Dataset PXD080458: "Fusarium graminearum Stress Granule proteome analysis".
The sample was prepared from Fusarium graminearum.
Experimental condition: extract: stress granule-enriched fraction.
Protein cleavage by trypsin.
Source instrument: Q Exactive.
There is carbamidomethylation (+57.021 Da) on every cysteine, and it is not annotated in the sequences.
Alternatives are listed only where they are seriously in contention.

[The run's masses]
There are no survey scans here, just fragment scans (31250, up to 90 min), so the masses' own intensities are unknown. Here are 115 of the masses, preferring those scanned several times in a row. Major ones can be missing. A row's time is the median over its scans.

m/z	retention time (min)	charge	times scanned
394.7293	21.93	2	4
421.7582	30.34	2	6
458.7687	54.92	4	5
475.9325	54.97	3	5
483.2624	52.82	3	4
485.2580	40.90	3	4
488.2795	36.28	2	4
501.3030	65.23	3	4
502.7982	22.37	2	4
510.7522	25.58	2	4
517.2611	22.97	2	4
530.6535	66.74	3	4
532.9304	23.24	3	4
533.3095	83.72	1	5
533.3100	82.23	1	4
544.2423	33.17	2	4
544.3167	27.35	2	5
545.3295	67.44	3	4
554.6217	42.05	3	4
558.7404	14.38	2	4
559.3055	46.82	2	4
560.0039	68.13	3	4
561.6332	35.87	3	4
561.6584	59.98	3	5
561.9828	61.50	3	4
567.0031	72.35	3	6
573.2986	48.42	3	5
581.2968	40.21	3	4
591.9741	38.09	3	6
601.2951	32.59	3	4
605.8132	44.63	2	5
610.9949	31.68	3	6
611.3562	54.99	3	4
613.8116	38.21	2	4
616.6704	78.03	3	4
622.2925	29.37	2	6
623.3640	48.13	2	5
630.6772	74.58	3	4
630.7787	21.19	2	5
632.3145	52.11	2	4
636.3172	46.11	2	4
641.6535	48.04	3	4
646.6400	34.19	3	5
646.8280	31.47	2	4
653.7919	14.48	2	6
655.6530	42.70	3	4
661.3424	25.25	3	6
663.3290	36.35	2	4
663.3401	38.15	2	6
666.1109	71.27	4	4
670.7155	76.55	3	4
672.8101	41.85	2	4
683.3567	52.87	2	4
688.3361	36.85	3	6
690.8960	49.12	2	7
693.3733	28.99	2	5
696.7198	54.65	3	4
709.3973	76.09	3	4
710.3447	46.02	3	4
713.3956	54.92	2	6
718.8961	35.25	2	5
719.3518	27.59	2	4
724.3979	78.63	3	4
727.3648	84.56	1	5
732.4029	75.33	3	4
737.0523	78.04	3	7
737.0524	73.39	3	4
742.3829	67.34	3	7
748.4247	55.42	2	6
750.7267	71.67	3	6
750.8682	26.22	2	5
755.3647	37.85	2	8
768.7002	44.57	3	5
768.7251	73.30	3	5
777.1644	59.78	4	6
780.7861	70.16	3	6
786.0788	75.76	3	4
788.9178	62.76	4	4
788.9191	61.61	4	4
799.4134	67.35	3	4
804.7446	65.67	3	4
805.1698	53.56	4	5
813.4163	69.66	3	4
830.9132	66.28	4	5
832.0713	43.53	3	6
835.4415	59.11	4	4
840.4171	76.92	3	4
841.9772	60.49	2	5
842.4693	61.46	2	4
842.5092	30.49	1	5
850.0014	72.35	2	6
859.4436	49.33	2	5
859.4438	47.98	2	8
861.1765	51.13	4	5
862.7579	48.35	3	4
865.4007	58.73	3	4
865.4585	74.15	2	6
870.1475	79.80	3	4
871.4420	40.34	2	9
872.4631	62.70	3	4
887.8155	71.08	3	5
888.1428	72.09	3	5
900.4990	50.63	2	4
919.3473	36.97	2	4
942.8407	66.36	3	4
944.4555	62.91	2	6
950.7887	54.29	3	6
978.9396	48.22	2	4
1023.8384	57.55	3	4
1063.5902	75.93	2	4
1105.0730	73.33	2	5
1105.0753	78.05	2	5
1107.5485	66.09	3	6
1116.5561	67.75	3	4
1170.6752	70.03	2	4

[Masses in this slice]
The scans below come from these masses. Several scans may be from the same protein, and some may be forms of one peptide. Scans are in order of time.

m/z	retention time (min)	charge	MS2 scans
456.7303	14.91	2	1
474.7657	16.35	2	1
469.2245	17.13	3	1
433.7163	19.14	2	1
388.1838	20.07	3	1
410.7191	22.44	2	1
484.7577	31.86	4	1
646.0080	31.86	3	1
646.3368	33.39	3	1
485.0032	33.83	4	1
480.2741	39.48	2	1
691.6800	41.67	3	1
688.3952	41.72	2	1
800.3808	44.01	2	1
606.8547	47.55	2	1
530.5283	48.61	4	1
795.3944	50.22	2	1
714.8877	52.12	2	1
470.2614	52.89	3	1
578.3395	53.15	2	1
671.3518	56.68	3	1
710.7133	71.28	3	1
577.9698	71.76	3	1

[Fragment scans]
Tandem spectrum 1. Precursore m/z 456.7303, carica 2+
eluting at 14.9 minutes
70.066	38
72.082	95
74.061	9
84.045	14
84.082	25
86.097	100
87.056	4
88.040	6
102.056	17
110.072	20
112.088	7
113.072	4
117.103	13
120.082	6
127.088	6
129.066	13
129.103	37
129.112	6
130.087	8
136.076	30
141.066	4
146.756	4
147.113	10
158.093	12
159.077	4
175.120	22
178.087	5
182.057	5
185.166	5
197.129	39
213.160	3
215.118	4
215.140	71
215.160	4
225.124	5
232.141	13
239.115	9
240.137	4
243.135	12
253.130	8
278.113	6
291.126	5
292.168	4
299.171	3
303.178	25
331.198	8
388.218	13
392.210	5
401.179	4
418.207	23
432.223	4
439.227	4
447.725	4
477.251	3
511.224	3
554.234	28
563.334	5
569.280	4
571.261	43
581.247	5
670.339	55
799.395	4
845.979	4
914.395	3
Leading candidate: unassigned

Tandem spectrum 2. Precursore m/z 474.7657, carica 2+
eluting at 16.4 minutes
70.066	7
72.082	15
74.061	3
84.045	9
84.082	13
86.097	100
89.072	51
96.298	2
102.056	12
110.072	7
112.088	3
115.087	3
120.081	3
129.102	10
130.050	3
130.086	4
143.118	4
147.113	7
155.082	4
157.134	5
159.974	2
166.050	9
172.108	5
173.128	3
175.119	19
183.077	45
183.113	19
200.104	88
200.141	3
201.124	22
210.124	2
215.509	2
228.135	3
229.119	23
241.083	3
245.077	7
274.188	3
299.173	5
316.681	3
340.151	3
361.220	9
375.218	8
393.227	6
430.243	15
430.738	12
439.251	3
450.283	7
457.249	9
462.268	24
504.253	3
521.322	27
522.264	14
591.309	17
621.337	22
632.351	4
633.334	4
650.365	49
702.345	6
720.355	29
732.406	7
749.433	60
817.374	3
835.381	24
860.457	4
Leading candidate: AQVEAFRK
How sure: 99%
Source protein: Phosphoglycerate kinase (FUG_LOCUS133264, A0A679NZP7, Gibberella zeae)
Fragment annotation: {"72.082": "immonium V", "84.045": "immonium E-H2O", "84.082": "immonium K-NH3", "102.056": "immonium E", "112.088": "immonium R-NH3", "120.081": "immonium F", "129.102": "y1-H2O", "130.086": "y1-NH3", "147.113": "y1", "172.108": "a2", "183.077": "b2-NH3", "200.104": "b2", "200.141": "internal-QV-CO", "201.124": "internal-VE-CO", "228.135": "internal-QV", "229.119": "internal-VE", "299.173": "b3", "316.681": "y5-H2O++", "375.218": "y6++", "430.243": "y7-H2O++", "430.738": "y7-NH3++", "439.251": "y7++", "450.283": "y3", "521.322": "y4", "632.351": "y5-H2O", "633.334": "y5-NH3", "650.365": "y5", "732.406": "y6-NH3", "749.433": "y6", "860.457": "y7-NH3"}

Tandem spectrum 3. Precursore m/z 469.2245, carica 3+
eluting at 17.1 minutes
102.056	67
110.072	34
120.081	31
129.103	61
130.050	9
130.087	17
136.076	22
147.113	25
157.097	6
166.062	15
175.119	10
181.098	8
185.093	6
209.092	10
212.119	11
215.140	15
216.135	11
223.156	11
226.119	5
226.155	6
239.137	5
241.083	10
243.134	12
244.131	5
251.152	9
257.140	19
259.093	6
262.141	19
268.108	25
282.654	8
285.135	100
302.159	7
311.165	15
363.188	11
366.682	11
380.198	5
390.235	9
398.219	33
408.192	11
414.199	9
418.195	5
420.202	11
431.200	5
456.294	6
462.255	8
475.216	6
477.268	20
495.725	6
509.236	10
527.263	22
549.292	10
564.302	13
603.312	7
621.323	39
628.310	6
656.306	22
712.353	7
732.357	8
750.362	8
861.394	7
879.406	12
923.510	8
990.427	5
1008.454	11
Leading candidate: FHIEEEGSSKDK
How sure: 99%
Source protein: Phosphoglycerate kinase (FUG_LOCUS133264, A0A679NZP7, Gibberella zeae)
Fragment annotation: {"102.056": "immonium E", "110.072": "immonium H", "120.081": "immonium F", "129.103": "y1-H2O", "130.087": "y1-NH3", "147.113": "y1", "215.140": "internal-IE-CO", "216.135": "internal-SK", "223.156": "internal-HI-CO", "239.137": "y4++", "241.083": "internal-EE-H2O", "243.134": "internal-IE", "244.131": "y2-H2O", "251.152": "internal-HI", "257.140": "a2", "259.093": "internal-EE", "262.141": "y2", "282.654": "y5++", "285.135": "b2", "302.159": "y6-H2O++", "311.165": "y6++", "366.682": "y7-H2O++", "390.235": "y3", "398.219": "b3", "418.195": "internal-SSKD", "420.202": "y11+++", "431.200": "y8-H2O++", "477.268": "y4", "495.725": "y9-H2O++", "509.236": "internal-HIEE", "527.263": "b4", "564.302": "y5", "603.312": "y6-H2O", "621.323": "y6", "628.310": "a5", "656.306": "b5", "732.357": "y7-H2O", "750.362": "y7", "861.394": "y8-H2O", "879.406": "y8", "1008.454": "y9"}

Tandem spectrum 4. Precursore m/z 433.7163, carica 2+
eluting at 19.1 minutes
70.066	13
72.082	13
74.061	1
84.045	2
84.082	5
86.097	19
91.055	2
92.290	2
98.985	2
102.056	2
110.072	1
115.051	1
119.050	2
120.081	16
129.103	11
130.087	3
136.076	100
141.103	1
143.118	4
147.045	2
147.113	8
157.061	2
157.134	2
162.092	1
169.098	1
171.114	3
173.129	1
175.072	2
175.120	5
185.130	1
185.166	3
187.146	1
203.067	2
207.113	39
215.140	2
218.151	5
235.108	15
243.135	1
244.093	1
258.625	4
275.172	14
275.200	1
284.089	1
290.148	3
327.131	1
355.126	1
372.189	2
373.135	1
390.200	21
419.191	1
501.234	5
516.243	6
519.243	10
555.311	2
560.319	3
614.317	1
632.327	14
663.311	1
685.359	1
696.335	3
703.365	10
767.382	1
Leading candidate: YALEN[Deamidated]GAK
How sure: 99%
Source protein: Phosphoglycerate kinase (FUG_LOCUS133264, A0A679NZP7, Gibberella zeae)
Fragment annotation: {"84.045": "immonium E-H2O", "84.082": "immonium K-NH3", "86.097": "immonium L/I", "102.056": "immonium E", "129.103": "y1-H2O", "130.087": "y1-NH3", "136.076": "immonium Y", "147.113": "y1", "157.134": "internal-AL-CO", "185.130": "internal-AL", "207.113": "a2", "215.140": "internal-LE-CO", "218.151": "y2", "235.108": "b2", "243.135": "internal-LE", "244.093": "internal-N[Deamidated]GA", "275.172": "y3", "372.189": "y4-H2O", "373.135": "internal-EN[Deamidated]GA", "390.200": "y4", "501.234": "y5-H2O", "519.243": "y5", "614.317": "y6-H2O", "632.327": "y6", "685.359": "y7-H2O", "703.365": "y7"}

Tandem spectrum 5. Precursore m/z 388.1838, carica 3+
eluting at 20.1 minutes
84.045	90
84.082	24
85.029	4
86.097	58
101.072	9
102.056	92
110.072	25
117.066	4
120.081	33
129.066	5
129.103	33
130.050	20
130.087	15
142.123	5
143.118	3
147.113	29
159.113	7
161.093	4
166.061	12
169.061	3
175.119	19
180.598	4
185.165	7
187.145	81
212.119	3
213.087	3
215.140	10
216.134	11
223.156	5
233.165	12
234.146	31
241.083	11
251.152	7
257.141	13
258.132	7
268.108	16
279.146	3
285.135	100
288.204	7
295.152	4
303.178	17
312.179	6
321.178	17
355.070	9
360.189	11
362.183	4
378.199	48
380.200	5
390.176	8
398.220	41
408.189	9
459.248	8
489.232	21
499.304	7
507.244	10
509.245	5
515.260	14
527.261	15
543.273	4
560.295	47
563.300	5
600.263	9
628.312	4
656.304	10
Compared with scan 3, this peptide measures about 243.12 Da lighter. The peaks in common include scan 3's b2, b3, b4, b5 and y1. Moved by the same mass, divided by the ion's charge: scan 3's y4 to 234.146 (y2 here), y5 to 321.178 (y3 here), y5++ to 161.093 (y3++ here), y6 to 378.199 (y4 here), y7 to 507.244 (y5 here).
Leading candidate: FHIEEEGSSK
How sure: 99%
Source protein: Phosphoglycerate kinase (FUG_LOCUS133264, A0A679NZP7, Gibberella zeae)
Fragment annotation: {"84.045": "immonium E-H2O", "84.082": "immonium K-NH3", "86.097": "immonium L/I", "102.056": "immonium E", "110.072": "immonium H", "120.081": "immonium F", "129.103": "y1-H2O", "130.087": "y1-NH3", "147.113": "y1", "161.093": "y3++", "180.598": "y4-H2O++", "216.134": "y2-H2O", "223.156": "internal-HI-CO", "234.146": "y2", "251.152": "internal-HI", "257.141": "a2", "285.135": "b2", "321.178": "y3", "360.189": "y4-H2O", "378.199": "y4", "398.220": "b3", "489.232": "y5-H2O", "507.244": "y5", "527.261": "b4", "628.312": "a5", "656.304": "b5"}

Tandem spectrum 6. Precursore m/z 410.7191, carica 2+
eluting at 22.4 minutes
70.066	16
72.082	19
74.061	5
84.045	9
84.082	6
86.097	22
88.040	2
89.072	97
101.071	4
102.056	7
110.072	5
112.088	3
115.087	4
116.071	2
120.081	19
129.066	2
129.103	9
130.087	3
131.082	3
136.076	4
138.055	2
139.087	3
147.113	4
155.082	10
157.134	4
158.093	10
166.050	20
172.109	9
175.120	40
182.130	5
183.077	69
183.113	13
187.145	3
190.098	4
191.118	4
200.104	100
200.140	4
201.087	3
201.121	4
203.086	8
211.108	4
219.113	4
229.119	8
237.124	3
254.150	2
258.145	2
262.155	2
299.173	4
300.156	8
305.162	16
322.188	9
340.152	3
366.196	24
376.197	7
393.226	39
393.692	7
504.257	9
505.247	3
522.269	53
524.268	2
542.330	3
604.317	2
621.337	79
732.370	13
Relative to scan 2, this peptide measures about 128.09 Da lighter. Recurring here: scan 2's b2 and b3. Moved by the same mass: that scan's y3 to 322.188 (y2 here), y4 to 393.226 (y3 here), y5 to 522.269 (y4 here), y6 to 621.337 (y5 here).
Leading candidate: AQVEAFR
How sure: 99%
Source protein: Phosphoglycerate kinase (FUG_LOCUS133264, A0A679NZP7, Gibberella zeae)
Fragment annotation: {"72.082": "immonium V", "84.045": "immonium E-H2O", "101.071": "immonium Q", "102.056": "immonium E", "112.088": "immonium R-NH3", "120.081": "immonium F", "158.093": "y1-NH3", "172.109": "a2", "175.120": "y1", "183.077": "b2-NH3", "191.118": "internal-AF-CO", "200.104": "b2", "201.087": "internal-EA", "211.108": "internal-VE-H2O", "219.113": "internal-AF", "229.119": "internal-VE", "299.173": "b3", "300.156": "internal-VEA", "305.162": "y2-NH3", "322.188": "y2", "366.196": "y6-H2O++", "376.197": "y3-NH3", "393.226": "y3", "504.257": "y4-H2O", "505.247": "y4-NH3", "522.269": "y4", "604.317": "y5-NH3", "621.337": "y5", "732.370": "y6-NH3"}

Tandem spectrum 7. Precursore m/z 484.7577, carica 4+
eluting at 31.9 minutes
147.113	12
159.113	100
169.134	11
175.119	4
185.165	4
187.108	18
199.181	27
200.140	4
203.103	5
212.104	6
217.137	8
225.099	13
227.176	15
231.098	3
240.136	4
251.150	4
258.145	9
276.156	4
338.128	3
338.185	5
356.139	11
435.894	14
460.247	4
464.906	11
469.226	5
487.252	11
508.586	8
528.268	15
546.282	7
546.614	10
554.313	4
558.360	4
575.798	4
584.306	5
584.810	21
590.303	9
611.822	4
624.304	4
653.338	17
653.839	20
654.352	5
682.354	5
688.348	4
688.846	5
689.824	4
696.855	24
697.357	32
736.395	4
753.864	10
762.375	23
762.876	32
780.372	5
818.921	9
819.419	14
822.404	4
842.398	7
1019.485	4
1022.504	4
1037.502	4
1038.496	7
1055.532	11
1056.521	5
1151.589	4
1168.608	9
Leading candidate: SVILMSHLGRPNGSPNEK
How sure: 99%
Source protein: Phosphoglycerate kinase (FUG_LOCUS133264, A0A679NZP7, Gibberella zeae)
Fragment annotation: {"147.113": "y1", "159.113": "a2", "187.108": "b2", "199.181": "internal-IL-CO", "212.104": "internal-PN", "225.099": "internal-SH", "227.176": "internal-IL", "251.150": "internal-HL", "258.145": "y2-H2O", "276.156": "y2", "338.128": "internal-MSH-H2O", "338.185": "internal-SHL", "356.139": "internal-MSH", "435.894": "y12+++", "464.906": "y13+++", "469.226": "internal-LMSH", "487.252": "y4", "508.586": "y14+++", "528.268": "y10++", "546.282": "y15+++", "546.614": "y15+++ isotope", "575.798": "y11-H2O++", "584.810": "y11++", "653.338": "y12++", "653.839": "y12++ isotope", "688.348": "y13-NH3++", "688.846": "y13-NH3++ isotope", "696.855": "y13++", "697.357": "y13++ isotope", "753.864": "y14-NH3++", "762.375": "y14++", "762.876": "y14++ isotope", "818.921": "y15++", "819.419": "y15++ isotope", "842.398": "y8", "1038.496": "y10-NH3", "1055.532": "y10", "1151.589": "y11-NH3", "1168.608": "y11"}

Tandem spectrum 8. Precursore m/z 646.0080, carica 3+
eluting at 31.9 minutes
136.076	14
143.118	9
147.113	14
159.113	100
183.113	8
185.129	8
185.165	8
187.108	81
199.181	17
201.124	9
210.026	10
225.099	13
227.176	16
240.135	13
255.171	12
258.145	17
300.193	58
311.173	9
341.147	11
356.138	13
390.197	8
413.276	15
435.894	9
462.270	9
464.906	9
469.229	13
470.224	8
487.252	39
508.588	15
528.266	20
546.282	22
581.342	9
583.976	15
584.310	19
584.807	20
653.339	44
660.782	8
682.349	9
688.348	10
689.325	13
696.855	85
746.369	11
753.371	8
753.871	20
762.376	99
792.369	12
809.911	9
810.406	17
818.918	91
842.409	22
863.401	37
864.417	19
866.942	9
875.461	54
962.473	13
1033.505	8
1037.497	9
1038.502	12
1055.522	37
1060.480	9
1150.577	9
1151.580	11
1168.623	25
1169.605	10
The same neutral mass as scan 7, in a different charge state and at about the same time. Recurring here: that scan's y10++, y11, y11++, y12++, y13++, y14++, y15++ and y15+++.
Leading candidate: SVILMSHLGRPNGSPNEK
How sure: 99%
Source protein: Phosphoglycerate kinase (FUG_LOCUS133264, A0A679NZP7, Gibberella zeae)
Fragment annotation: {"147.113": "y1", "159.113": "a2", "187.108": "b2", "199.181": "internal-IL-CO", "225.099": "internal-SH", "227.176": "internal-IL", "258.145": "y2-H2O", "300.193": "b3", "341.147": "internal-PNE", "356.138": "internal-MSH", "390.197": "y3", "413.276": "b4", "470.224": "y4-NH3", "487.252": "y4", "528.266": "y10++", "546.282": "y15+++", "583.976": "y16+++", "584.310": "y16+++ isotope", "584.807": "y11++", "653.339": "y12++", "688.348": "y13-NH3++", "696.855": "y13++", "753.371": "y14-H2O++", "762.376": "y14++", "809.911": "y15-H2O++", "810.406": "y15-NH3++", "818.918": "y15++", "842.409": "y8", "866.942": "y16-NH3++", "875.461": "y16++", "1038.502": "y10-NH3", "1055.522": "y10", "1151.580": "y11-NH3", "1168.623": "y11"}

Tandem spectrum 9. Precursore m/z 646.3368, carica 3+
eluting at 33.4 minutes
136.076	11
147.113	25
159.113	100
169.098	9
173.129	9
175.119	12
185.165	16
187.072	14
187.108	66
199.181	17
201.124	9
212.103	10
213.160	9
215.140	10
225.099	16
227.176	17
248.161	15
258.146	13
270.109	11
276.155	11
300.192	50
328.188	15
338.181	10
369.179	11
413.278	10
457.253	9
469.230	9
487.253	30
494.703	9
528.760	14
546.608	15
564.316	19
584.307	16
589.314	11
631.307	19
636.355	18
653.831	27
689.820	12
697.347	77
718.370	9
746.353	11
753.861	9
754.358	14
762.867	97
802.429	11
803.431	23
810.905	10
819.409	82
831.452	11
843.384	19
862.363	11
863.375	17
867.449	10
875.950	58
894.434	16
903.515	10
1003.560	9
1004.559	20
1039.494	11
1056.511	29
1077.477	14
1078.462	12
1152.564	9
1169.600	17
Compared with scan 8, the neutral mass is about 0.99 Da heavier. Shared peaks include scan 8's b2, b3, b4, y1 and y4. Shifted by that mass, divided by the ion's charge: that scan's y8 to 843.384, y10 to 1056.511, y10++ to 528.760, y11 to 1169.600, y12++ to 653.831.
Leading candidate: SVILMSHLGRPN[Deamidated]GSPNEK
How sure: 98%
Source protein: Phosphoglycerate kinase (FUG_LOCUS133264, A0A679NZP7, Gibberella zeae)
Fragment annotation: {"147.113": "y1", "159.113": "a2", "169.098": "b2-H2O", "185.165": "internal-VI-CO", "187.108": "b2", "199.181": "internal-IL-CO", "212.103": "internal-PN", "213.160": "internal-VI", "225.099": "internal-SH", "227.176": "internal-IL", "258.146": "y2-H2O", "270.109": "internal-PN[Deamidated]G", "276.155": "y2", "300.192": "b3", "338.181": "internal-SHL", "413.278": "b4", "487.253": "y4", "528.760": "y10++", "546.608": "y15+++", "584.307": "y16+++", "631.307": "y6", "653.831": "y12++", "697.347": "y13++", "753.861": "y14-H2O++", "754.358": "y14-NH3++", "762.867": "y14++", "819.409": "y15++", "843.384": "y8", "875.950": "y16++", "1056.511": "y10", "1152.564": "y11-NH3", "1169.600": "y11"}

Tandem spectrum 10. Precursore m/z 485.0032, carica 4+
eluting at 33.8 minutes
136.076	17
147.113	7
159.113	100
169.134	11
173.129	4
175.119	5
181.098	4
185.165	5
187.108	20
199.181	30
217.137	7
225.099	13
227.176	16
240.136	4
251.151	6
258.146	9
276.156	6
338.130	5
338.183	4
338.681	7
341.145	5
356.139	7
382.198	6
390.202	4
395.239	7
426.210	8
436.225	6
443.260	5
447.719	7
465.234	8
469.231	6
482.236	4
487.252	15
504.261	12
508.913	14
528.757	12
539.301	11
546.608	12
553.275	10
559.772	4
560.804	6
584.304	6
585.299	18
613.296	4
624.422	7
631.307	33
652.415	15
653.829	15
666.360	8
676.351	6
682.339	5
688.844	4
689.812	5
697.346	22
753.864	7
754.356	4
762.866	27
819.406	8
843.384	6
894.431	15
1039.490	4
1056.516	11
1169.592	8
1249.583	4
Same neutral mass as scan 9, at another charge and at about the same time. The peaks in common include scan 9's y10++, y11, y12++, y13++, y14++, y15++, y15+++ and y16+++.
Leading candidate: SVILMSHLGRPN[Deamidated]GSPNEK
How sure: 98%
Source protein: Phosphoglycerate kinase (FUG_LOCUS133264, A0A679NZP7, Gibberella zeae)
Fragment annotation: {"147.113": "y1", "159.113": "a2", "187.108": "b2", "199.181": "internal-IL-CO", "225.099": "internal-SH", "227.176": "internal-IL", "251.151": "internal-HL", "258.146": "y2-H2O", "276.156": "y2", "338.130": "internal-MSH-H2O", "338.183": "internal-SHL", "341.145": "internal-PNE", "356.139": "internal-MSH", "390.202": "y3", "426.210": "internal-GRPN[Deamidated]", "436.225": "y12+++", "465.234": "y13+++", "487.252": "y4", "508.913": "y14+++", "528.757": "y10++", "539.301": "b10-NH3++", "546.608": "y15+++", "584.304": "y16+++", "585.299": "y11++", "613.296": "y6-H2O", "631.307": "y6", "653.829": "y12++", "697.346": "y13++", "753.864": "y14-H2O++", "754.356": "y14-NH3++", "762.866": "y14++", "819.406": "y15++", "843.384": "y8", "1039.490": "y10-NH3", "1056.516": "y10", "1169.592": "y11"}

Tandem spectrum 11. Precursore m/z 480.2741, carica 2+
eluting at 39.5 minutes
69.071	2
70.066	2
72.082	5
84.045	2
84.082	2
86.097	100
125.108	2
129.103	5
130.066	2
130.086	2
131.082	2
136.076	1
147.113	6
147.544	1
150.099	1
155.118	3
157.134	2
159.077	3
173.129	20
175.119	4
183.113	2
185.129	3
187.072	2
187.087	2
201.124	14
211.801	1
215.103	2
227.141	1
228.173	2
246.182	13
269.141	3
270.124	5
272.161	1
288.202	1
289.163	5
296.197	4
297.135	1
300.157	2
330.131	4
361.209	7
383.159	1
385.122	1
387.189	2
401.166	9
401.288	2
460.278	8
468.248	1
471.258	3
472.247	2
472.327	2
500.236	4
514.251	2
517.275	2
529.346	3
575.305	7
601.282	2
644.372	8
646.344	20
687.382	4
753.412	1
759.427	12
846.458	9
Leading candidate: LSIADVDVK
How sure: 99%
Source protein: Phosphoglycerate kinase (FUG_LOCUS133264, A0A679NZP7, Gibberella zeae)
Fragment annotation: {"72.082": "immonium V", "84.082": "immonium K-NH3", "86.097": "immonium L/I", "129.103": "y1-H2O", "130.086": "y1-NH3", "147.113": "y1", "157.134": "internal-IA-CO", "159.077": "internal-AD-CO", "173.129": "a2", "183.113": "b2-H2O", "185.129": "internal-IA", "187.072": "internal-AD", "201.124": "b2", "215.103": "internal-DV", "228.173": "y2-H2O", "246.182": "y2", "272.161": "internal-SIA", "296.197": "b3-H2O", "300.157": "internal-IAD", "330.131": "internal-DVD", "361.209": "y3", "387.189": "internal-SIAD", "401.166": "internal-ADVD", "460.278": "y4", "575.305": "y5", "646.344": "y6", "759.427": "y7", "846.458": "y8"}

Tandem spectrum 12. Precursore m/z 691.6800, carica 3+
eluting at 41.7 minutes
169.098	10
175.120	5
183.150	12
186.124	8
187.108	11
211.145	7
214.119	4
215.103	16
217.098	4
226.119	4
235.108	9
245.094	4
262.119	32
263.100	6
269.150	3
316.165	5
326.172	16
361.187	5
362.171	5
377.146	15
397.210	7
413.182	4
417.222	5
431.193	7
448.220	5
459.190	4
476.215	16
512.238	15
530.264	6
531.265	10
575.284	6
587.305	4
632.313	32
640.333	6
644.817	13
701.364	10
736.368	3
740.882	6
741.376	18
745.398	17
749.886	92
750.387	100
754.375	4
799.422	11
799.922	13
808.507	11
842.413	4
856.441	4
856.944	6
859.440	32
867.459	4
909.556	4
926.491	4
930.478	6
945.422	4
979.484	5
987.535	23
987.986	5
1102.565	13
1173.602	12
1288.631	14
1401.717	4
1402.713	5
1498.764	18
Leading candidate: VDFNVPLDADKNITNNQR
How sure: 90%
Source protein: Phosphoglycerate kinase (FUG_LOCUS133264, A0A679NZP7, Gibberella zeae)
Fragment annotation: {"175.120": "y1", "183.150": "internal-PL-CO", "186.124": "internal-NV-CO", "187.108": "a2", "211.145": "internal-PL", "214.119": "internal-NV", "215.103": "b2", "262.119": "internal-FN", "326.172": "internal-PLD", "361.187": "internal-FNV", "362.171": "b3", "377.146": "internal-DFN", "397.210": "internal-PLDA", "417.222": "y3", "448.220": "a4", "459.190": "b4-NH3", "476.215": "b4", "512.238": "internal-PLDAD", "531.265": "y4", "575.284": "b5", "587.305": "y10++", "632.313": "y5", "640.333": "internal-PLDADK", "644.817": "y11++", "701.364": "y12++", "740.882": "y13-H2O++", "741.376": "y13-NH3++", "745.398": "y6", "749.886": "y13++", "750.387": "y13++ isotope", "799.422": "y14++", "799.922": "y14++ isotope", "842.413": "y7-NH3", "856.441": "y15++", "856.944": "y15++ isotope", "859.440": "y7", "987.535": "y8", "1102.565": "y9", "1173.602": "y10", "1288.631": "y11", "1401.717": "y12", "1402.713": "y12 isotope", "1498.764": "y13"}

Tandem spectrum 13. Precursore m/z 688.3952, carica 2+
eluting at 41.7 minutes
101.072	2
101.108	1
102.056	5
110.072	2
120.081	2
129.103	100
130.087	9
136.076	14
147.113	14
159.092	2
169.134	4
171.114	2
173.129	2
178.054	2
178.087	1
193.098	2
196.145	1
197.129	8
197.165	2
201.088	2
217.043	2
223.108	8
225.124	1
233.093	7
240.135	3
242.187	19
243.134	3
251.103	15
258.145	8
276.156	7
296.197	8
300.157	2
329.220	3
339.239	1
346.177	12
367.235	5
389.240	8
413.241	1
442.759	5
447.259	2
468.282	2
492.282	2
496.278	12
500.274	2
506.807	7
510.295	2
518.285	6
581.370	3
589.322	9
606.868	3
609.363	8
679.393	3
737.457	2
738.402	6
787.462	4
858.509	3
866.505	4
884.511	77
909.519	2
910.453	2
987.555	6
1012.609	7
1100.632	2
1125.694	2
Leading candidate: YSLKPVVAELEK
How sure: 99%
Source protein: Phosphoglycerate kinase (FUG_LOCUS133264, A0A679NZP7, Gibberella zeae)
Fragment annotation: {"101.108": "immonium K", "102.056": "immonium E", "129.103": "y1-H2O", "130.087": "y1-NH3", "136.076": "immonium Y", "147.113": "y1", "169.134": "internal-PV-CO", "171.114": "internal-VA", "197.129": "internal-PV", "201.088": "internal-AE", "223.108": "a2", "225.124": "internal-EL-H2O", "233.093": "b2-H2O", "242.187": "internal-LK", "243.134": "internal-EL", "251.103": "b2", "258.145": "y2-H2O", "276.156": "y2", "296.197": "internal-PVV", "300.157": "internal-VAE", "329.220": "internal-SLK", "339.239": "internal-LKP", "346.177": "b3-H2O", "367.235": "internal-PVVA", "389.240": "y3", "413.241": "internal-VAEL", "442.759": "y8++", "492.282": "b4", "496.278": "internal-PVVAE", "500.274": "y4-H2O", "506.807": "y9++", "518.285": "y4", "589.322": "y5", "606.868": "y11++", "609.363": "internal-PVVAEL", "679.393": "precursor-H2O++", "858.509": "b8", "866.505": "y8-H2O", "884.511": "y8", "987.555": "b9", "1012.609": "y9", "1100.632": "b10", "1125.694": "y10"}

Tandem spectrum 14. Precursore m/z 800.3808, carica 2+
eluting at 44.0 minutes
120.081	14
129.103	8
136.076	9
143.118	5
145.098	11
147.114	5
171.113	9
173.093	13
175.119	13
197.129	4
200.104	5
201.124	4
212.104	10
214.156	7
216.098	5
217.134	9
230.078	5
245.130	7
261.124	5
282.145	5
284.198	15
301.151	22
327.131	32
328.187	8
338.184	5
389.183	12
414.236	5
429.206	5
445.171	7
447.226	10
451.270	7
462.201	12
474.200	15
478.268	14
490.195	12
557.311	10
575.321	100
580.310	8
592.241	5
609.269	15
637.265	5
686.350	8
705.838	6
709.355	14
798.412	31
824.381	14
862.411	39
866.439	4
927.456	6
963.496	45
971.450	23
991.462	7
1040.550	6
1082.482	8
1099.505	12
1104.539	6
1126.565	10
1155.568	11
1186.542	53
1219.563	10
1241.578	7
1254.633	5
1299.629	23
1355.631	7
Leading candidate: FPNDYPYQPPSFK
How sure: 99%
Source protein: UBC core domain-containing protein (FUG_LOCUS89398, A0A2H3HQW4, Gibberella zeae)
Fragment annotation: {"120.081": "immonium F", "129.103": "y1-H2O", "136.076": "immonium Y", "147.114": "y1", "217.134": "a2", "245.130": "b2", "282.145": "internal-PPS", "327.131": "internal-PND", "389.183": "internal-PYQ", "474.200": "b4", "478.268": "y4", "490.195": "internal-PNDY", "557.311": "y5-H2O", "575.321": "y5", "609.269": "a5", "637.265": "b5", "686.350": "y6-NH3", "866.439": "y7", "963.496": "y8", "1126.565": "y9", "1241.578": "y10", "1355.631": "y11"}
Looks chimeric with: TAQLSQFDEELYR/2 at m/z 800.39, with b2 173.093, y1 175.119, b3 301.151, y2 338.184, b4 414.236, y3 451.270, y4 580.310, y5 709.355, y6 824.381, y7 971.450, y8 1099.505, y9 1186.542, y10 1299.629

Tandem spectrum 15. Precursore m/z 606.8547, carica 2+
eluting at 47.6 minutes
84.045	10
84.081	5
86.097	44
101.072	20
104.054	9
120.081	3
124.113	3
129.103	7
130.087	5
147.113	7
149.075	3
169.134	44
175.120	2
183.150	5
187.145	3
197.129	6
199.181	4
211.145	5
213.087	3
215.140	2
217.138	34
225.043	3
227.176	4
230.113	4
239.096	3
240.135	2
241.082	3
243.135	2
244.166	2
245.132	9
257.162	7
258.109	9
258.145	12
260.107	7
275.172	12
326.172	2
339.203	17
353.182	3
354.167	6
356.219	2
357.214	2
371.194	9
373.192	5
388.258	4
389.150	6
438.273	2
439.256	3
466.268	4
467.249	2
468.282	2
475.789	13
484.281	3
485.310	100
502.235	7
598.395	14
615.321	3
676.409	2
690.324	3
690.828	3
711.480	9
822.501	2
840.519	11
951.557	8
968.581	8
Leading candidate: LMQELIPLQK
How sure: 99%
Source protein: UBC core domain-containing protein (FUG_LOCUS89398, A0A2H3HQW4, Gibberella zeae)
Fragment annotation: {"84.045": "immonium E-H2O", "84.081": "immonium K-NH3", "86.097": "immonium L/I", "101.072": "immonium Q", "104.054": "immonium M", "129.103": "y1-H2O", "130.087": "y1-NH3", "147.113": "y1", "183.150": "internal-IP-CO", "199.181": "internal-LI-CO", "211.145": "internal-IP", "215.140": "internal-EL-CO", "217.138": "a2", "227.176": "internal-LI", "230.113": "internal-QE-CO", "243.135": "internal-EL", "245.132": "b2", "257.162": "y2-H2O", "258.109": "internal-QE", "258.145": "y2-NH3", "260.107": "internal-MQ", "275.172": "y2", "339.203": "internal-PLQ", "353.182": "internal-QEL-H2O", "356.219": "internal-ELI", "371.194": "internal-QEL", "373.192": "b3", "388.258": "y3", "389.150": "internal-MQE", "468.282": "y4-NH3", "475.789": "y8-H2O++", "484.281": "internal-QELI", "485.310": "y4", "502.235": "b4", "598.395": "y5", "615.321": "b5", "711.480": "y6", "840.519": "y7", "951.557": "y8-NH3", "968.581": "y8"}

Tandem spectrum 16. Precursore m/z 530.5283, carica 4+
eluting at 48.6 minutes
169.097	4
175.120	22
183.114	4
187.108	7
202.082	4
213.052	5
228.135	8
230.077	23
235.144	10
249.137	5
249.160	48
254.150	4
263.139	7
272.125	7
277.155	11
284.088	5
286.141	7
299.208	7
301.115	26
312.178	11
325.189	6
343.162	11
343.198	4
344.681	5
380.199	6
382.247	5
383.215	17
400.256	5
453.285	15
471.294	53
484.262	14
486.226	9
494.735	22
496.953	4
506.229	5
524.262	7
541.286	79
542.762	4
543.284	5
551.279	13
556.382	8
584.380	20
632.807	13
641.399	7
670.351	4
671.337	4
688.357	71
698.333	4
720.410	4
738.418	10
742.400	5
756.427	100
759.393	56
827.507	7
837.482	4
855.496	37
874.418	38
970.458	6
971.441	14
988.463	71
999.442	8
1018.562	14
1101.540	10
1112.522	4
Leading candidate: KGLTALGDVYINDAFGTAHR
How sure: 99%
Source protein: Phosphoglycerate kinase (FUG_LOCUS133264, A0A679NZP7, Gibberella zeae)
Fragment annotation: {"169.097": "b2-NH3", "175.120": "y1", "202.082": "internal-ND-CO", "228.135": "internal-IN", "230.077": "internal-ND", "235.144": "internal-VY-CO", "249.160": "internal-YI-CO", "263.139": "internal-VY", "272.125": "internal-GDV", "277.155": "internal-YI", "286.141": "internal-LGD", "299.208": "b3", "301.115": "internal-NDA", "312.178": "y2", "343.162": "internal-IND", "343.198": "internal-GLTA", "344.681": "y6++", "380.199": "y7++", "382.247": "b4-H2O", "383.215": "y3", "400.256": "b4", "453.285": "b5-H2O", "471.294": "b5", "484.262": "y4", "486.226": "y9-NH3++", "494.735": "y9++", "506.229": "internal-YIND", "524.262": "y5-NH3", "541.286": "y5", "542.762": "y10-NH3++", "551.279": "y10++", "556.382": "a6", "584.380": "b6", "632.807": "y11++", "641.399": "b7", "670.351": "y6-H2O", "671.337": "y6-NH3", "688.357": "y6", "738.418": "b8-H2O", "756.427": "b8", "759.393": "y7", "837.482": "b9-H2O", "855.496": "b9", "874.418": "y8", "970.458": "y9-H2O", "971.441": "y9-NH3", "988.463": "y9", "1018.562": "b10", "1101.540": "y10"}

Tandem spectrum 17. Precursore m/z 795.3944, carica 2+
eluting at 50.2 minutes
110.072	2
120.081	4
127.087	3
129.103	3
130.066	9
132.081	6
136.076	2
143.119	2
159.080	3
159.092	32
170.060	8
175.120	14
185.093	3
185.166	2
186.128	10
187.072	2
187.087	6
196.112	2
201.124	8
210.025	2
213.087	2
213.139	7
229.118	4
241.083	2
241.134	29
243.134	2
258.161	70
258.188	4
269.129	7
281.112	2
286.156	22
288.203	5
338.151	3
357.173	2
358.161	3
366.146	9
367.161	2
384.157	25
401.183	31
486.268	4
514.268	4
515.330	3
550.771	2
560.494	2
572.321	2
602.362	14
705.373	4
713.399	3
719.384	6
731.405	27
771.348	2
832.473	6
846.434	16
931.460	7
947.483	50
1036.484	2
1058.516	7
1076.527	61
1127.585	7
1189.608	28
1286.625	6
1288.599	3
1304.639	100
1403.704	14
Leading candidate: WVDIETDESNLLR
How sure: 99%
Source protein: UBC core domain-containing protein (FUG_LOCUS89398, A0A2H3HQW4, Gibberella zeae)
Fragment annotation: {"159.092": "immonium W", "175.120": "y1", "201.124": "internal-DI-CO", "229.118": "internal-DI", "243.134": "internal-IE", "258.161": "a2", "286.156": "b2", "288.203": "y2", "358.161": "internal-DIE", "401.183": "b3", "514.268": "b4", "515.330": "y4", "602.362": "y5", "713.399": "y6-H2O", "731.405": "y6", "846.434": "y7", "947.483": "y8", "1058.516": "y9-H2O", "1076.527": "y9", "1189.608": "y10", "1286.625": "y11-H2O", "1304.639": "y11", "1403.704": "y12"}

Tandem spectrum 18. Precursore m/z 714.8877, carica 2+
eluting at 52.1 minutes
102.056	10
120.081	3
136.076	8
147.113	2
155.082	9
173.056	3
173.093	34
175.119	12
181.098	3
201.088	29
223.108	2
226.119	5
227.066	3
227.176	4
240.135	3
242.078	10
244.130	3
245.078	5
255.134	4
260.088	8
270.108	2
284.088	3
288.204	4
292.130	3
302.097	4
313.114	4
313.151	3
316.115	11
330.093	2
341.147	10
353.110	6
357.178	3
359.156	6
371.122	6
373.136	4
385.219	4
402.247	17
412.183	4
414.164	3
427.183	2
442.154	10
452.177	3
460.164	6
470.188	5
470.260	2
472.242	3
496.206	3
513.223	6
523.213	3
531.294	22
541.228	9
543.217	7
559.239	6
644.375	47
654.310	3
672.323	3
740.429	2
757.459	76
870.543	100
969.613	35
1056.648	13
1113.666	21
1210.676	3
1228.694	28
Leading candidate: AEDGSVILLENLR
How sure: 99%
Source protein: Phosphoglycerate kinase (FUG_LOCUS133264, A0A679NZP7, Gibberella zeae)
Fragment annotation: {"102.056": "immonium E", "173.056": "internal-DG", "173.093": "a2", "175.119": "y1", "201.088": "b2", "226.119": "internal-GSV-H2O", "227.066": "internal-ED-H2O", "227.176": "internal-IL", "242.078": "internal-DGS-H2O", "244.130": "internal-GSV", "245.078": "internal-ED", "260.088": "internal-DGS", "284.088": "internal-EDG-H2O", "288.204": "y2", "302.097": "internal-EDG", "316.115": "b3", "357.178": "internal-LEN", "359.156": "internal-DGSV", "373.136": "b4", "385.219": "y3-NH3", "402.247": "y3", "442.154": "b5-H2O", "460.164": "b5", "470.260": "internal-LLEN", "531.294": "y4", "541.228": "b6-H2O", "559.239": "b6", "644.375": "y5", "654.310": "b7-H2O", "672.323": "b7", "740.429": "y6-NH3", "757.459": "y6", "870.543": "y7", "969.613": "y8", "1056.648": "y9", "1113.666": "y10", "1210.676": "y11-H2O", "1228.694": "y11"}

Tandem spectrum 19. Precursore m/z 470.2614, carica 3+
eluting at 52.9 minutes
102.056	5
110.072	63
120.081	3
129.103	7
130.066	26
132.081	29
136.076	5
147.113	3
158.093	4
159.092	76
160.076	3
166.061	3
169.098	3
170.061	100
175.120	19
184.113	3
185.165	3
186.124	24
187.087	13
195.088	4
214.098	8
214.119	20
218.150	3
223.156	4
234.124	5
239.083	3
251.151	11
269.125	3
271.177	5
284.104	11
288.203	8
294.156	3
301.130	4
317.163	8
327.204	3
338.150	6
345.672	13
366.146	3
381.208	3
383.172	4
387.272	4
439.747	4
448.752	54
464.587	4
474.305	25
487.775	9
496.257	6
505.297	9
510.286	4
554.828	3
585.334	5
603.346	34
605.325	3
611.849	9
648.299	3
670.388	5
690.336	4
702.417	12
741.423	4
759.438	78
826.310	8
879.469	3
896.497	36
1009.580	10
Leading candidate: WNVLHGVESVLR
How sure: 99%
Source protein: UBC core domain-containing protein (FUG_LOCUS89398, A0A2H3HQW4, Gibberella zeae)
Fragment annotation: {"102.056": "immonium E", "110.072": "immonium H", "158.093": "y1-NH3", "159.092": "immonium W", "175.120": "y1", "186.124": "internal-NV-CO", "195.088": "internal-HG", "214.119": "internal-NV", "223.156": "internal-LH-CO", "251.151": "internal-LH", "271.177": "y2-NH3", "284.104": "b2-NH3", "288.203": "y2", "294.156": "internal-HGV", "301.130": "b2", "317.163": "b5-NH3++", "327.204": "internal-NVL", "345.672": "b6-NH3++", "383.172": "b3-NH3", "387.272": "y3", "439.747": "y8-H2O++", "448.752": "y8++", "464.587": "precursor-NH3+++", "474.305": "y4", "496.257": "b4-NH3", "505.297": "y9++", "554.828": "y10++", "585.334": "y5-H2O", "603.346": "y5", "611.849": "y11++", "690.336": "b6-NH3", "702.417": "y6", "741.423": "y7-H2O", "759.438": "y7", "879.469": "y8-NH3", "896.497": "y8", "1009.580": "y9"}

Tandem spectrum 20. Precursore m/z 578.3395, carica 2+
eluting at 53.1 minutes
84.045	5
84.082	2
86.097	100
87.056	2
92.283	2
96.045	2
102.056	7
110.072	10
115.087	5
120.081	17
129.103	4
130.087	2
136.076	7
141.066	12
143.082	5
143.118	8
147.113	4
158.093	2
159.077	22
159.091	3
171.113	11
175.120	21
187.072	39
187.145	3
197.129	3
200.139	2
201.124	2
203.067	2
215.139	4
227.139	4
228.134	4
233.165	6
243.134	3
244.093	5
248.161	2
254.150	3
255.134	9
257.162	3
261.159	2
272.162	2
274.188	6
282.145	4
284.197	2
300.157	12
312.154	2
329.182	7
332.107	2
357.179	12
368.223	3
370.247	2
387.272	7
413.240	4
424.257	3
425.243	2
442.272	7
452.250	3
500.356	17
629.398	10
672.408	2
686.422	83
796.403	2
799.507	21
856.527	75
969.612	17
Leading candidate: GELGLGELIVR
How sure: 99%
Source protein: Alpha-tubulin suppressor protein Aats1 (FUG_LOCUS416525, A0A4U9F0Y4, Gibberella zeae)
Fragment annotation: {"84.045": "immonium E-H2O", "86.097": "immonium L/I", "102.056": "immonium E", "143.118": "internal-LG-CO", "158.093": "y1-NH3", "159.077": "a2", "171.113": "internal-LG", "175.120": "y1", "187.072": "b2", "215.139": "internal-EL-CO", "228.134": "internal-GLG", "243.134": "internal-EL", "257.162": "y2-NH3", "272.162": "a3", "274.188": "y2", "282.145": "b3-H2O", "284.197": "internal-LGL", "300.157": "b3", "329.182": "a4", "357.179": "b4", "370.247": "y3-NH3", "387.272": "y3", "413.240": "internal-ELGL", "452.250": "b5-H2O", "500.356": "y4", "629.398": "y5", "686.422": "y6", "799.507": "y7", "856.527": "y8", "969.612": "y9"}

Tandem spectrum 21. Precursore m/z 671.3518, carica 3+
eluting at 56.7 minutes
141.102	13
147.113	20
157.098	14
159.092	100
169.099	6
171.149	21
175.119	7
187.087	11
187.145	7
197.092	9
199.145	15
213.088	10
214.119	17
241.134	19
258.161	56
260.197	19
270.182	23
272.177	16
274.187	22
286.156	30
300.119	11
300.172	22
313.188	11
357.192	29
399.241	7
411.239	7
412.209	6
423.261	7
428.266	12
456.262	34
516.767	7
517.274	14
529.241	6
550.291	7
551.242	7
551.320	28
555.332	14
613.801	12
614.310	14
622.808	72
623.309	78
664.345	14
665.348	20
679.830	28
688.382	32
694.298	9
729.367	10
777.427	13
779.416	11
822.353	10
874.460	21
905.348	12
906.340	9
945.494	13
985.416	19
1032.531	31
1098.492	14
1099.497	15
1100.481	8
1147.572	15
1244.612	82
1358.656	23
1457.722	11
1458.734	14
Leading candidate: VGLWVVNPDSAWHGAYLK
How sure: 99%
Source protein: UBC core domain-containing protein (FUG_LOCUS89398, A0A2H3HQW4, Gibberella zeae)
Fragment annotation: {"147.113": "y1", "157.098": "b2", "159.092": "immonium W", "171.149": "internal-VV-CO", "199.145": "internal-VV", "213.088": "internal-PD", "214.119": "internal-VN", "258.161": "internal-WV-CO", "260.197": "y2", "270.182": "b3", "272.177": "internal-LW-CO", "286.156": "internal-WV", "300.119": "internal-PDS", "300.172": "internal-LW", "313.188": "internal-VVN", "357.192": "internal-GLW", "399.241": "internal-LWV", "423.261": "y3", "428.266": "a4", "456.262": "b4", "516.767": "y9++", "551.320": "y5", "555.332": "b5", "613.801": "y11-H2O++", "622.808": "y11++", "623.309": "y11++ isotope", "665.348": "precursor-H2O+++", "679.830": "y12++", "688.382": "y6", "694.298": "internal-PDSAWH", "729.367": "y13++", "874.460": "y7", "945.494": "y8", "1032.531": "y9", "1244.612": "y11", "1358.656": "y12", "1457.722": "y13", "1458.734": "y13 isotope"}

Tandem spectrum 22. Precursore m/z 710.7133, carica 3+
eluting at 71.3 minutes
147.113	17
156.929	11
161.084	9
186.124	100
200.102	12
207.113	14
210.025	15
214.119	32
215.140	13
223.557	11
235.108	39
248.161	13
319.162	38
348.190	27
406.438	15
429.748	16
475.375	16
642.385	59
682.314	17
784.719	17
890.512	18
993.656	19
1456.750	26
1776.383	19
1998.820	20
Leading candidate: NVSFLIDYFNKFPLIGDK
How sure: 90%
Source protein: LAGLIDADG endonuclease (heg35, A0A0E3SYS2, Gibberella zeae)
Fragment annotation: {"147.113": "y1", "186.124": "a2", "207.113": "internal-SF-CO", "214.119": "b2", "235.108": "internal-SF", "319.162": "y3", "348.190": "internal-SFL", "642.385": "y6", "1456.750": "y12"}

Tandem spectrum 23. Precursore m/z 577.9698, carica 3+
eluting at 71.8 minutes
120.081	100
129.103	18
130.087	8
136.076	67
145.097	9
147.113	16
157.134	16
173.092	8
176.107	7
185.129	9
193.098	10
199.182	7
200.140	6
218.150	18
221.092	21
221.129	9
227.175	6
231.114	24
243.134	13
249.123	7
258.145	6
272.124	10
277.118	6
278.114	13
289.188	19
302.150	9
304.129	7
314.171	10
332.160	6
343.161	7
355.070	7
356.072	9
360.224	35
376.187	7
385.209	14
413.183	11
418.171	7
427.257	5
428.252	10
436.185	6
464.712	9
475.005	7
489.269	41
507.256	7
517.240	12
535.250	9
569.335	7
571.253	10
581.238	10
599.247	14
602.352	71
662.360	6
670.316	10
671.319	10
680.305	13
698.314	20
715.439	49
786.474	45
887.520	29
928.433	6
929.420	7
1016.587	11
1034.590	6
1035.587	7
Leading candidate: YGGYTGVFTALLEAAAK
How sure: 90%
Source protein: Glutamine amidotransferase domain-containing protein (FUG_LOCUS89264, A0A2H3HSQ6, Gibberella zeae)
Fragment annotation: {"120.081": "immonium F", "129.103": "y1-H2O", "130.087": "y1-NH3", "136.076": "immonium Y", "145.097": "y3++", "147.113": "y1", "157.134": "internal-AL-CO", "173.092": "internal-TA", "185.129": "internal-AL", "193.098": "a2", "199.182": "internal-LL-CO", "200.140": "y2-H2O", "218.150": "y2", "221.092": "b2", "221.129": "internal-FT-CO", "227.175": "internal-LL", "231.114": "internal-FT-H2O", "243.134": "internal-LE", "249.123": "internal-FT", "258.145": "internal-TGV", "272.124": "internal-EAA", "278.114": "b3", "289.188": "y3", "314.171": "internal-LEA", "343.161": "internal-EAAA", "360.224": "y4", "385.209": "internal-LEAA", "427.257": "internal-ALLE", "489.269": "y5", "571.253": "a6", "581.238": "b6-H2O", "599.247": "b6", "602.352": "y6", "670.316": "a7", "680.305": "b7-H2O", "698.314": "b7", "715.439": "y7", "786.474": "y8", "887.520": "y9", "1016.587": "y10-H2O", "1034.590": "y10", "1035.587": "y10 isotope"}

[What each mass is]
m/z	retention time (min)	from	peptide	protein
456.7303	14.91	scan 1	unknown	-
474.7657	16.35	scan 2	AQVEAFRK	Phosphoglycerate kinase (A0A679NZP7)
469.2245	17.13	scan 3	FHIEEEGSSKDK	Phosphoglycerate kinase (A0A679NZP7)
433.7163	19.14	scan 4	YALEN[Deamidated]GAK	Phosphoglycerate kinase (A0A679NZP7)
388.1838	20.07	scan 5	FHIEEEGSSK	Phosphoglycerate kinase (A0A679NZP7)
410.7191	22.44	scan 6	AQVEAFR	Phosphoglycerate kinase (A0A679NZP7)
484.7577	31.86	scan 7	SVILMSHLGRPNGSPNEK	Phosphoglycerate kinase (A0A679NZP7)
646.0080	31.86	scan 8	SVILMSHLGRPNGSPNEK	Phosphoglycerate kinase (A0A679NZP7)
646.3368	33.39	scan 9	SVILMSHLGRPN[Deamidated]GSPNEK	Phosphoglycerate kinase (A0A679NZP7)
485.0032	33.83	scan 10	SVILMSHLGRPN[Deamidated]GSPNEK	Phosphoglycerate kinase (A0A679NZP7)
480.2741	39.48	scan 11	LSIADVDVK	Phosphoglycerate kinase (A0A679NZP7)
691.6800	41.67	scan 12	VDFNVPLDADKNITNNQR	Phosphoglycerate kinase (A0A679NZP7)
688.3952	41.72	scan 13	YSLKPVVAELEK	Phosphoglycerate kinase (A0A679NZP7)
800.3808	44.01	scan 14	FPNDYPYQPPSFK	UBC core domain-containing protein (A0A2H3HQW4)
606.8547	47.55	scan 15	LMQELIPLQK	UBC core domain-containing protein (A0A2H3HQW4)
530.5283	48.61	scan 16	KGLTALGDVYINDAFGTAHR	Phosphoglycerate kinase (A0A679NZP7)
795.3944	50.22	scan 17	WVDIETDESNLLR	UBC core domain-containing protein (A0A2H3HQW4)
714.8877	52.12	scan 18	AEDGSVILLENLR	Phosphoglycerate kinase (A0A679NZP7)
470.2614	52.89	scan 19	WNVLHGVESVLR	UBC core domain-containing protein (A0A2H3HQW4)
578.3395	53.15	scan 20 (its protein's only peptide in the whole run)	GELGLGELIVR	Alpha-tubulin suppressor protein Aats1 (A0A4U9F0Y4) (rests on one peptide)
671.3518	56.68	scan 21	VGLWVVNPDSAWHGAYLK	UBC core domain-containing protein (A0A2H3HQW4)
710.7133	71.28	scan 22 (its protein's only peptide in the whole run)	NVSFLIDYFNKFPLIGDK	heg35 (rests on one peptide)
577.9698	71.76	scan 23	YGGYTGVFTALLEAAAK	Glutamine amidotransferase domain-containing protein (A0A2H3HSQ6)

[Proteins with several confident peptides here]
- Scans 2, 3, 4, 5, 6, 7, 8, 9, 10, 11, 12, 13, 16 and 18: 11 peptides of Phosphoglycerate kinase (FUG_LOCUS133264, A0A679NZP7, Gibberella zeae). These scans cover residues 123-131, 139-156, 166-203, 227-251 and 261-287 of its 534 residues.
- Scans 14, 15, 17, 19 and 21: 5 peptides of UBC core domain-containing protein (FUG_LOCUS89398, A0A2H3HQW4, Gibberella zeae). These scans cover residues 6-15, 18-30, 33-50, 55-67 and 106-117 of its 225 residues.